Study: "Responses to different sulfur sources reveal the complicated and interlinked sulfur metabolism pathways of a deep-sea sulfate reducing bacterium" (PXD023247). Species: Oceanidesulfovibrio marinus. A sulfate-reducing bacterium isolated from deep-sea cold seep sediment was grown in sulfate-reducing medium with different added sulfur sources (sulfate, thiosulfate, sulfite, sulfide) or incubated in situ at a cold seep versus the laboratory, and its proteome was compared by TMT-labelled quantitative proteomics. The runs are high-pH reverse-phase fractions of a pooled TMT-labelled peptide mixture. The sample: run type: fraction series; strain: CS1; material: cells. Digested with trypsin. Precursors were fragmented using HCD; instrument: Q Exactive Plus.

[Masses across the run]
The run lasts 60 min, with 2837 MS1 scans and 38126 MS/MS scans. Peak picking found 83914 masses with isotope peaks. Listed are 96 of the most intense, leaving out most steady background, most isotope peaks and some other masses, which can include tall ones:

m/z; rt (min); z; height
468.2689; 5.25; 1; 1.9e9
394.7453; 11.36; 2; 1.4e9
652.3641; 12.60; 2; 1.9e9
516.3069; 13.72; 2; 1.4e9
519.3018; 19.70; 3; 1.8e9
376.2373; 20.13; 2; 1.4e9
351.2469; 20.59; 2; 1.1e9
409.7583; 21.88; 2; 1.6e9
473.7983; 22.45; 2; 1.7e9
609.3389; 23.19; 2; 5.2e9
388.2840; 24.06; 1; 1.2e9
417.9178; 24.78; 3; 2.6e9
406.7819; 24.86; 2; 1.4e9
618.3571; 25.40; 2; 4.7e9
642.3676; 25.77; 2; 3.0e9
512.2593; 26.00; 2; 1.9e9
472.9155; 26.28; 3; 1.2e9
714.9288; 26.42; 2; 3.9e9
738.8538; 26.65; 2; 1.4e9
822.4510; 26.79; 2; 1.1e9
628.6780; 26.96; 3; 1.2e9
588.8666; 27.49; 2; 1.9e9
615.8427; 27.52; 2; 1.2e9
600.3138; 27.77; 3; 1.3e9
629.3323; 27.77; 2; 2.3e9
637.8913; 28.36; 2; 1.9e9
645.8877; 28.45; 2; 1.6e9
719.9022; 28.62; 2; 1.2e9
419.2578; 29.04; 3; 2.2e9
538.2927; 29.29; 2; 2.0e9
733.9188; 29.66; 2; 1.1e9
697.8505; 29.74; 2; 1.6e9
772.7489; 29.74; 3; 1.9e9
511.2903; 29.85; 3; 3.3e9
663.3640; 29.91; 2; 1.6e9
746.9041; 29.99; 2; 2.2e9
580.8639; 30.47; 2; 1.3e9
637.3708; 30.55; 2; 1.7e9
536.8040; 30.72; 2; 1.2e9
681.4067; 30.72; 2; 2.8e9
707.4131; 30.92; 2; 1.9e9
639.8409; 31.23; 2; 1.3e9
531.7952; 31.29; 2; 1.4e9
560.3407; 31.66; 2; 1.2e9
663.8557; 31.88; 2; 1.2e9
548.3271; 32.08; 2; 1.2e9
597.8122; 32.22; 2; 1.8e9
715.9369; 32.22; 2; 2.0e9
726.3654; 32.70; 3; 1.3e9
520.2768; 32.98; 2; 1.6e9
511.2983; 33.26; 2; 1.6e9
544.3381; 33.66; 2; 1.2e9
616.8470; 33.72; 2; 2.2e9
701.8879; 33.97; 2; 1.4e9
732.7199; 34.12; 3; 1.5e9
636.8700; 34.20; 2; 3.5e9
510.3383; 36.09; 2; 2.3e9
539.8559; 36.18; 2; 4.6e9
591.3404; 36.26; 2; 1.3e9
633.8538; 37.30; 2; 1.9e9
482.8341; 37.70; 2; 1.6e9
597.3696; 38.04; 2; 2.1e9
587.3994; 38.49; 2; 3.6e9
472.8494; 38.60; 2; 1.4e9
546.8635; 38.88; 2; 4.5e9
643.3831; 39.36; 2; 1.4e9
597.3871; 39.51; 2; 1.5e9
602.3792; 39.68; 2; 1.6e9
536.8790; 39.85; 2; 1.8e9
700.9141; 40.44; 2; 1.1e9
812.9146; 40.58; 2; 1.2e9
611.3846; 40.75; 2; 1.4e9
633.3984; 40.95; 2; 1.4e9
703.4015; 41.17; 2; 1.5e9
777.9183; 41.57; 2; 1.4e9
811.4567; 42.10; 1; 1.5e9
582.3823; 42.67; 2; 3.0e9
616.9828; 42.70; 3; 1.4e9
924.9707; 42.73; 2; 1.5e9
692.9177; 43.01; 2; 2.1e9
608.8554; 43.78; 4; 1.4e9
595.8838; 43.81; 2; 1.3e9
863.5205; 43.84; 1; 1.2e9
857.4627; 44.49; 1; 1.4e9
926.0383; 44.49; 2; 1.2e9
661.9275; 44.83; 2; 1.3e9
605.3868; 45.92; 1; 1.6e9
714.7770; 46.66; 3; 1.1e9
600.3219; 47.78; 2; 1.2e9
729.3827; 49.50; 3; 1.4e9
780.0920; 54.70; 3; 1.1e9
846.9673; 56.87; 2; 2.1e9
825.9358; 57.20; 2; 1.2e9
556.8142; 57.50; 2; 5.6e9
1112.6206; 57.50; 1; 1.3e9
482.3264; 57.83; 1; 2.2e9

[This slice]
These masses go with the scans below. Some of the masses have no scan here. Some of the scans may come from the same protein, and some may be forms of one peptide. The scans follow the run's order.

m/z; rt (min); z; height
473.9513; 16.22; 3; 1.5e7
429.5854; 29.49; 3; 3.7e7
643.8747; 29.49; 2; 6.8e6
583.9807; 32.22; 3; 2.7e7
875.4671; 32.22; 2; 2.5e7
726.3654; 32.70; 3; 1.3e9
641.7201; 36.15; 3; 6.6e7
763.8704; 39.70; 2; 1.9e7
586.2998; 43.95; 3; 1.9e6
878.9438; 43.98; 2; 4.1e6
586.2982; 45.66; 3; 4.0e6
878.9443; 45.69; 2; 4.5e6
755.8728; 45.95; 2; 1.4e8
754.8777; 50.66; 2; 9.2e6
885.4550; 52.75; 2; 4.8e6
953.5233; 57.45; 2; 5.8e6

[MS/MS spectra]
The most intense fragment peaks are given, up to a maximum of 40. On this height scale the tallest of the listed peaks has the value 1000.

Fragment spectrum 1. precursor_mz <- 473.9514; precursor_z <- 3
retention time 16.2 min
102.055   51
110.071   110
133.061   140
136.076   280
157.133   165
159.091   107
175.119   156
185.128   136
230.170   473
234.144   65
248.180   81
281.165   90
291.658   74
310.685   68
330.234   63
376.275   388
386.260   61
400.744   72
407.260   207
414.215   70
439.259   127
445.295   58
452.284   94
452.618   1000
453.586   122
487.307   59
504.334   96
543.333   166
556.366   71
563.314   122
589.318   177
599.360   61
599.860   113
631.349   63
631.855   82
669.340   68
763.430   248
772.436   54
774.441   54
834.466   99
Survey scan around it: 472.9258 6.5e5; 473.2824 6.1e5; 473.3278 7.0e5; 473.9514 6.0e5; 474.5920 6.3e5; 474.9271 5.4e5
Fragment annotation: 102.055 Imm-E, 230.170 intact tag, 310.685 y(3) 2+, 376.275 y(1), 400.744 b(5) 2+, 407.260 y(5)-CH4SO 2+, 439.259 y(5) 2+, 452.618 parent-CH4SO 3+, 543.333 b(3), 556.366 y(3)-CH4SO
Plausible peptides:
1. [+229.1629]-ALETRPM[+15.9949]K[+229.1629] (confidence 0.90)
From: sulfate adenylyltransferase (sat, A0A6P1ZKR7)

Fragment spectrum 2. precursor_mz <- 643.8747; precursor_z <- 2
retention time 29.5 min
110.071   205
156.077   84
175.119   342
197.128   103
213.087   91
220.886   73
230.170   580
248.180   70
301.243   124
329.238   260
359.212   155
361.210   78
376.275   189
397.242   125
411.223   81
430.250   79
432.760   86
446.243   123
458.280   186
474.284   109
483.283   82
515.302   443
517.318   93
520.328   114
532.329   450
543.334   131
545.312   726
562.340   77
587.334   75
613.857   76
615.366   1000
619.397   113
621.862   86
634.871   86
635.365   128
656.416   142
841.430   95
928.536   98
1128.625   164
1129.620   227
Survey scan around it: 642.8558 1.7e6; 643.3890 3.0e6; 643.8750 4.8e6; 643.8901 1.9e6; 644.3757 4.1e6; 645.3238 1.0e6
Fragment annotation: 110.071 Imm-H, 175.119 y(1), 230.170 intact tag, 359.212 b(1), 397.242 b(5) 2+, 430.250 b(2), 432.760 b(6) 2+, 483.283 b(7) 2+, 543.334 b(3), 634.871 parent-H2O 2+, 635.365 parent-NH3 2+, 656.416 b(4), 928.536 y(8)
Plausible peptides:
1. [+229.1629]-EALLHATFR (confidence 0.99)
From: sulfate adenylyltransferase (sat, A0A6P1ZKR7)

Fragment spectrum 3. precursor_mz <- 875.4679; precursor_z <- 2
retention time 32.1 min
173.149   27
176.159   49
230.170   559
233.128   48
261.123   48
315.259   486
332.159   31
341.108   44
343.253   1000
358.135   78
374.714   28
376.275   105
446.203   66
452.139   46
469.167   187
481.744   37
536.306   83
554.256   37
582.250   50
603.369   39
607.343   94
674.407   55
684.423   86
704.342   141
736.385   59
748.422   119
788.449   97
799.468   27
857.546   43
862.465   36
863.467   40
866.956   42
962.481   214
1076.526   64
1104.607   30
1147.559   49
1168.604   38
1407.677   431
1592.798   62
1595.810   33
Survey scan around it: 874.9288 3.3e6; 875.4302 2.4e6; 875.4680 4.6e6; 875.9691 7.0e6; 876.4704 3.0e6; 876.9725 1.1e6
Fragment annotation: 230.170 intact tag, 233.128 internal PY-CO, 261.123 internal PY, 315.259 a(1), 332.159 internal PYA, 343.253 b(1), 376.275 y(1), 446.203 internal PYAN, 481.744 y(6) 2+, 536.306 y(2), 603.369 b(3), 607.343 y(3), 674.407 b(4), 704.342 y(10) 2+, 736.385 y(4), 788.449 b(5), 866.956 parent-NH3 2+, 962.481 y(6), 1076.526 y(7), 1147.559 y(8), 1407.677 y(10)
Plausible peptides:
1. [+229.1629]-IPYANPEEAC[+57.0215]K[+229.1629] (confidence 0.99)
From: sulfate adenylyltransferase (sat, A0A6P1ZKR7)

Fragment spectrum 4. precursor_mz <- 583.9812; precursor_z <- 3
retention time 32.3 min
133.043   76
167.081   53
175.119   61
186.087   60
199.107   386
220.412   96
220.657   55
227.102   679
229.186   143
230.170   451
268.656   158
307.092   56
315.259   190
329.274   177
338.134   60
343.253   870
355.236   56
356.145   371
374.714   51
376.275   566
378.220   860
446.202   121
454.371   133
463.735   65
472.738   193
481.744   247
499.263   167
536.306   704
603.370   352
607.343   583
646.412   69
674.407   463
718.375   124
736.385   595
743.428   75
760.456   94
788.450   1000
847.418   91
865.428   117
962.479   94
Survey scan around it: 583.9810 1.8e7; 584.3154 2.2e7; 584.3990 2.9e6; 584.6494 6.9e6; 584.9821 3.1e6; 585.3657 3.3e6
The same neutral mass as scan 3, in a different charge state and at about the same time. Recurring here: that scan's b(4), b(5), y(1), y(2), y(3), y(4), y(6) and y(6) 2+.
Fragment annotation: 133.043 Imm-C(cam), 186.087 internal AN, 199.107 internal PE-CO, 227.102 internal PE, 230.170 intact tag, 268.656 y(2) 2+, 315.259 a(1), 338.134 internal PEE-H2O, 343.253 b(1), 356.145 internal PEE, 376.275 y(1), 446.202 internal PYAN, 472.738 y(6)-H2O 2+, 481.744 y(6) 2+, 536.306 y(2), 603.370 b(3), 607.343 y(3), 646.412 a(4), 674.407 b(4), 718.375 y(4)-H2O, 736.385 y(4), 760.456 a(5), 788.450 b(5), 847.418 y(5)-H2O, 865.428 y(5), 962.479 y(6)
Plausible peptides:
1. [+229.1629]-IPYANPEEAC[+57.0215]K[+229.1629] (confidence 0.99)
From: sulfate adenylyltransferase (sat, A0A6P1ZKR7)

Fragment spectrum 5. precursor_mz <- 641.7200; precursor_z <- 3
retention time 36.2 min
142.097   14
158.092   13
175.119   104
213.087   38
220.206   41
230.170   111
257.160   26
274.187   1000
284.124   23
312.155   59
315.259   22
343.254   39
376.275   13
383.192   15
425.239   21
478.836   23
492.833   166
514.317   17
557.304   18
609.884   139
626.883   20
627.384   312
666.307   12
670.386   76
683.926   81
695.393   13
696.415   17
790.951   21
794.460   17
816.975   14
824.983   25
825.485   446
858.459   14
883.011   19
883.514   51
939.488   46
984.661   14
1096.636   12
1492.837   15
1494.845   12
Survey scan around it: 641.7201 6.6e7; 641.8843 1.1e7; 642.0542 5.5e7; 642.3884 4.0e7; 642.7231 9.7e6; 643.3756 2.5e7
Fragment annotation: 158.092 y(1)-NH3, 175.119 y(1), 230.170 intact tag, 257.160 y(2)-NH3, 274.187 y(2), 284.124 internal PAD, 315.259 a(1), 343.254 b(1), 383.192 internal PGDI, 492.833 b(5) 2+, 514.317 b(3), 557.304 y(5), 627.384 b(8) 2+, 670.386 y(6), 683.926 b(9) 2+, 696.415 y(11)-H2O 2+, 790.951 y(13) 2+, 816.975 b(12)-NH3 2+, 825.485 b(12) 2+, 939.488 y(9), 984.661 b(5)
Plausible peptides:
1. [+229.1629]-IGNLK[+229.1629]PGDIPADVR (confidence 0.99)
From: sulfate adenylyltransferase (sat, A0A6P1ZKR7)

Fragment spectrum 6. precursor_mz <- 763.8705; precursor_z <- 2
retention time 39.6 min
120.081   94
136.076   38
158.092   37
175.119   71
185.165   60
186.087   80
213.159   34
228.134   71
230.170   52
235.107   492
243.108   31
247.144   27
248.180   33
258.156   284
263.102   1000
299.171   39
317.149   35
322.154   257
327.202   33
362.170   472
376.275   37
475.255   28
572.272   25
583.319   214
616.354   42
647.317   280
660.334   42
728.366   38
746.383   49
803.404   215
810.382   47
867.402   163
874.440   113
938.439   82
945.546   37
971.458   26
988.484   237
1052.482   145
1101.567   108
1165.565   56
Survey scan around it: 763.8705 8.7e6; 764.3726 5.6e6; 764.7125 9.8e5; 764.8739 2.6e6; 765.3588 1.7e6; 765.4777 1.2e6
Fragment annotation: 120.081 Imm-F, 136.076 Imm-Y, 158.092 y(1)-NH3, 175.119 y(1), 185.165 internal VI-CO, 186.087 internal NA, 213.159 internal VI, 228.134 internal IN, 235.107 a(2), 243.108 internal NAG, 247.144 internal FV, 258.156 y(2)-CH4SO, 263.102 b(2), 299.171 internal INA, 322.154 y(2), 327.202 internal VIN, 362.170 b(3), 475.255 b(4), 572.272 b(5)-NH3, 583.319 y(5)-CH4SO, 647.317 y(5), 660.334 b(6), 746.383 y(6)-CH4SO, 803.404 y(7)-CH4SO, 810.382 y(6), 867.402 y(7), 874.440 y(8)-CH4SO, 938.439 y(8), 988.484 y(9)-CH4SO, 1052.482 y(9), 1101.567 y(10)-CH4SO, 1165.565 y(10)
Plausible peptides:
1. DFVINAGYPLDM[+15.9949]R (confidence 0.99)
From: sulfate adenylyltransferase (sat, A0A6P1ZKR7)

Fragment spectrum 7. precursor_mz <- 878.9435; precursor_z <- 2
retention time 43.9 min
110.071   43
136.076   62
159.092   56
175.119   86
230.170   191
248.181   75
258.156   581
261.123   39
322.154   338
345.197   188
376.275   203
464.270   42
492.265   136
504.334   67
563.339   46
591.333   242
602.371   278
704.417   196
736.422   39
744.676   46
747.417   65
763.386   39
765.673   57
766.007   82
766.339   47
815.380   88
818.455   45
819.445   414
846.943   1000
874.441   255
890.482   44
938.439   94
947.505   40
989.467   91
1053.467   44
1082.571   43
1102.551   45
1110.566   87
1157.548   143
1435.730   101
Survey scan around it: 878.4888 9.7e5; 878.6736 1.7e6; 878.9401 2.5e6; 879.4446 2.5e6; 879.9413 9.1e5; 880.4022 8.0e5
Compared with scan 6, this peptide measures about 230.15 Da heavier. The peaks in common include scan 6's y(1), y(2) and y(8). Moved by the same mass: scan 6's b(6) to 890.482.
Fragment annotation: 136.076 Imm-Y, 175.119 y(1), 230.170 intact tag, 258.156 y(2)-CH4SO, 322.154 y(2), 345.197 b(1), 464.270 a(2), 492.265 b(2), 563.339 a(3), 591.333 b(3), 704.417 b(4), 819.445 b(5), 846.943 parent-CH4SO 2+, 874.441 y(8)-CH4SO, 890.482 b(6), 938.439 y(8), 947.505 b(7), 989.467 y(9)-CH4SO, 1053.467 y(9), 1082.571 a(8), 1102.551 y(10)-CH4SO, 1110.566 b(8), 1435.730 b(11)
Plausible peptides:
1. [+229.1629]-DFVIN[+0.9840]AGYPLDM[+15.9949]R (confidence 0.99)
From: sulfate adenylyltransferase (sat, A0A6P1ZKR7)

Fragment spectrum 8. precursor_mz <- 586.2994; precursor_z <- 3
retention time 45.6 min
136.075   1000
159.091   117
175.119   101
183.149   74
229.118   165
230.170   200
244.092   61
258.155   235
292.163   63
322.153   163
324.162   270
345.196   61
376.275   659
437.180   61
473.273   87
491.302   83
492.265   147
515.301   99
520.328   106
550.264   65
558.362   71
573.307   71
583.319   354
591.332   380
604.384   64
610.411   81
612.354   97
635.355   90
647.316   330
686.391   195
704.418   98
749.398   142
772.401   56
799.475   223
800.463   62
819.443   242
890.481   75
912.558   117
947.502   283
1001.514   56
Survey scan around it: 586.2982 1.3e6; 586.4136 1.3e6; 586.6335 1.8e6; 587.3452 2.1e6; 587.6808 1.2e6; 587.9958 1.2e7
The same neutral mass as scan 7, in a different charge state, but 2 min later. Shared peaks include that scan's b(2), b(3), b(4), b(5), b(6), b(7), y(1) and y(2).
Fragment annotation: 136.075 Imm-Y, 175.119 y(1), 229.118 internal IN[+0.9840], 230.170 intact tag, 244.092 internal N[+0.9840]AG, 258.155 y(2)-CH4SO, 292.163 y(5)-CH4SO 2+, 322.153 y(2), 324.162 y(5) 2+, 345.196 b(1), 437.180 y(3), 492.265 b(2), 550.264 y(4), 583.319 y(5)-CH4SO, 591.332 b(3), 647.316 y(5), 704.418 b(4), 819.443 b(5), 890.481 b(6), 947.502 b(7)
Plausible peptides:
1. [+229.1629]-DFVIN[+0.9840]AGYPLDM[+15.9949]R (confidence 0.99)
From: sulfate adenylyltransferase (sat, A0A6P1ZKR7)

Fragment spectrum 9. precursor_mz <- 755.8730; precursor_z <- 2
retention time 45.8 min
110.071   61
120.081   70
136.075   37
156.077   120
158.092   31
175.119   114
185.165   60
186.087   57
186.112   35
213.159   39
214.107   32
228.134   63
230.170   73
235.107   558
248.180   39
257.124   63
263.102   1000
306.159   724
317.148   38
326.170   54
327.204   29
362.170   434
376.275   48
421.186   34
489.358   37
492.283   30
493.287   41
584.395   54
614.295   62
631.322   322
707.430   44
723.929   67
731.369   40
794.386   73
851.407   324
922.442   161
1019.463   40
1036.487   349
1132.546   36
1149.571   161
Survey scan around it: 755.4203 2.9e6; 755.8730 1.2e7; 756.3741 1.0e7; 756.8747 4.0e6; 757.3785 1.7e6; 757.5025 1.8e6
Compared with scan 6, this peptide measures about 15.99 Da lighter. Recurring here: that scan's b(2), b(3) and y(1). Shifted by that mass: that scan's y(2) to 306.159, y(5) to 631.322, y(6) to 794.386, y(7) to 851.407, y(8) to 922.442.
Fragment annotation: 120.081 Imm-F, 136.075 Imm-Y, 158.092 y(1)-NH3, 175.119 y(1), 185.165 internal VI-CO, 186.087 internal NA, 213.159 internal VI, 228.134 internal IN, 235.107 a(2), 263.102 b(2), 306.159 y(2), 326.170 internal PLD, 327.204 internal VIN, 362.170 b(3), 421.186 y(3), 614.295 y(5)-NH3, 631.322 y(5), 794.386 y(6), 851.407 y(7), 922.442 y(8), 1019.463 y(9)-NH3, 1036.487 y(9), 1132.546 y(10)-NH3, 1149.571 y(10)
Plausible peptides:
1. DFVINAGYPLDMR (confidence 0.99)
From: sulfate adenylyltransferase (sat, A0A6P1ZKR7)

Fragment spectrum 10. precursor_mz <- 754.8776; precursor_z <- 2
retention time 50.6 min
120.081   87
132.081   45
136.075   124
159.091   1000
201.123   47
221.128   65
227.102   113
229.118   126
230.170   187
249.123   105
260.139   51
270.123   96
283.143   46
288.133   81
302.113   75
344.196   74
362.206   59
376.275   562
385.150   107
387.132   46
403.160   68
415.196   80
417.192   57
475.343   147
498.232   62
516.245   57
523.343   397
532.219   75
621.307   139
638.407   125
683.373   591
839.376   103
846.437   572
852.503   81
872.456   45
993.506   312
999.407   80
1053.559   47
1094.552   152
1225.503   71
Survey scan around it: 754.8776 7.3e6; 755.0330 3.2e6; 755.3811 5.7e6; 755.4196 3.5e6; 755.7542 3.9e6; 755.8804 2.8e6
Fragment annotation: 120.081 Imm-F, 136.075 Imm-Y, 159.091 Imm-W, 201.123 a(2), 221.128 internal TF-CO, 229.118 b(2), 230.170 intact tag, 249.123 internal TF, 260.139 internal WT-CO, 270.123 internal WT-H2O, 288.133 internal WT, 302.113 internal DW, 376.275 y(1), 385.150 internal DWT-H2O, 403.160 internal DWT, 415.196 b(3), 498.232 b(4)-H2O, 516.245 b(4), 523.343 y(2), 683.373 y(3), 846.437 y(4), 993.506 y(5), 1094.552 y(6)
Plausible peptides:
1. IDWTFYC[+57.0215]FK[+229.1629] (confidence 0.99)
From: sulfate adenylyltransferase (sat, A0A6P1ZKR7)

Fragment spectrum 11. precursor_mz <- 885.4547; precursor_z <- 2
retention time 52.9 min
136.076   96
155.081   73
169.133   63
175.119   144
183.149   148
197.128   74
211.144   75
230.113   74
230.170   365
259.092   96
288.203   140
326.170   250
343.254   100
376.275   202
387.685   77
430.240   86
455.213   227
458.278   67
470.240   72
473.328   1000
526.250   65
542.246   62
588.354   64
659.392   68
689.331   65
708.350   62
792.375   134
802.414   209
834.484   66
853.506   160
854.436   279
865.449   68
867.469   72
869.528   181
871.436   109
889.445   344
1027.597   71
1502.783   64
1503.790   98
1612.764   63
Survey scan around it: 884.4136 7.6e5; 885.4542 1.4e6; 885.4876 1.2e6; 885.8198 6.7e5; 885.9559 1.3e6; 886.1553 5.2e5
Fragment annotation: 136.076 Imm-Y, 230.170 intact tag, 343.254 b(1), 376.275 y(1), 458.278 b(2)
Plausible peptides:
1. [+229.1629]-IDW[+31.9898]TFYC[+57.0215]FK[+229.1629] (confidence 0.30)
From: sulfate adenylyltransferase (sat, A0A6P1ZKR7), if the peptide is right

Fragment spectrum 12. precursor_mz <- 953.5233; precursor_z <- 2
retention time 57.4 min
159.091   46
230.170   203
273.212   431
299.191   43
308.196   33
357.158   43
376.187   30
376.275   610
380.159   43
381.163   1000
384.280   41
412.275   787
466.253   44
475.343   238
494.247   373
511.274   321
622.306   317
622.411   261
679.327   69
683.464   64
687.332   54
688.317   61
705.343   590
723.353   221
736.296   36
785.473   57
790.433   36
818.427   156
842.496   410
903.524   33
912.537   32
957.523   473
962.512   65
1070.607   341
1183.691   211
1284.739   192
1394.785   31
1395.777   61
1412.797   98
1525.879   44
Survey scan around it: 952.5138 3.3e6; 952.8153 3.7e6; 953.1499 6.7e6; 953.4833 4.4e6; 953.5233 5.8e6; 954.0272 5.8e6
Fragment annotation: 230.170 intact tag, 376.275 y(1), 381.163 b(1), 466.253 a(2), 475.343 y(2), 494.247 b(2), 622.306 b(3), 622.411 y(3), 705.343 b(4)-H2O, 723.353 b(4), 785.473 y(4), 818.427 b(5)-H2O, 842.496 y(5), 957.523 y(6), 1070.607 y(7), 1183.691 y(8), 1284.739 y(9), 1394.785 y(10)-H2O, 1395.777 y(10)-NH3, 1412.797 y(10), 1525.879 y(11)
Plausible peptides:
1. [+229.1629]-C[+47.9847]IQTLIDGYFVK[+229.1629] (confidence 0.90)
From: sulfate adenylyltransferase (sat, A0A6P1ZKR7)

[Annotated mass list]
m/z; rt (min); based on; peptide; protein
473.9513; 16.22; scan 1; [+229.1629]-ALETRPM[+15.9949]K[+229.1629]; sat
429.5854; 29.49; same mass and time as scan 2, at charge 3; [+229.1629]-EALLHATFR; sat
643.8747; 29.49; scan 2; [+229.1629]-EALLHATFR; sat
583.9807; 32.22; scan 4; [+229.1629]-IPYANPEEAC[+57.0215]K[+229.1629]; sat
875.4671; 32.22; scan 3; [+229.1629]-IPYANPEEAC[+57.0215]K[+229.1629]; sat
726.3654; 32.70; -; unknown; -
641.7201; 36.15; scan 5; [+229.1629]-IGNLK[+229.1629]PGDIPADVR; sat
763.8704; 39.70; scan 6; DFVINAGYPLDM[+15.9949]R; sat
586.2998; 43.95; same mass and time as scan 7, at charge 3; [+229.1629]-DFVIN[+0.9840]AGYPLDM[+15.9949]R; sat
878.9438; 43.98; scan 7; [+229.1629]-DFVIN[+0.9840]AGYPLDM[+15.9949]R; sat
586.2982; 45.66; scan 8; [+229.1629]-DFVIN[+0.9840]AGYPLDM[+15.9949]R; sat
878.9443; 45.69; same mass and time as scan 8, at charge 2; [+229.1629]-DFVIN[+0.9840]AGYPLDM[+15.9949]R; sat
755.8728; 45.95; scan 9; DFVINAGYPLDMR; sat
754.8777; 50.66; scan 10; IDWTFYC[+57.0215]FK[+229.1629]; sat
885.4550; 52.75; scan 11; [+229.1629]-IDW[+31.9898]TFYC[+57.0215]FK[+229.1629] (only a guess); sat, if the peptide is right
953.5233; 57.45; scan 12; [+229.1629]-C[+47.9847]IQTLIDGYFVK[+229.1629]; sat

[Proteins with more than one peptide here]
- Scans 1, 2, 3, 4, 5, 6, 7, 8, 9, 10 and 12: 7 peptides of sulfate adenylyltransferase (sat, A0A6P1ZKR7). These scans cover residues 237-250, 253-277, 283-291, 324-334 and 339-355 of its 428 residues. Scan 11 may belong here too.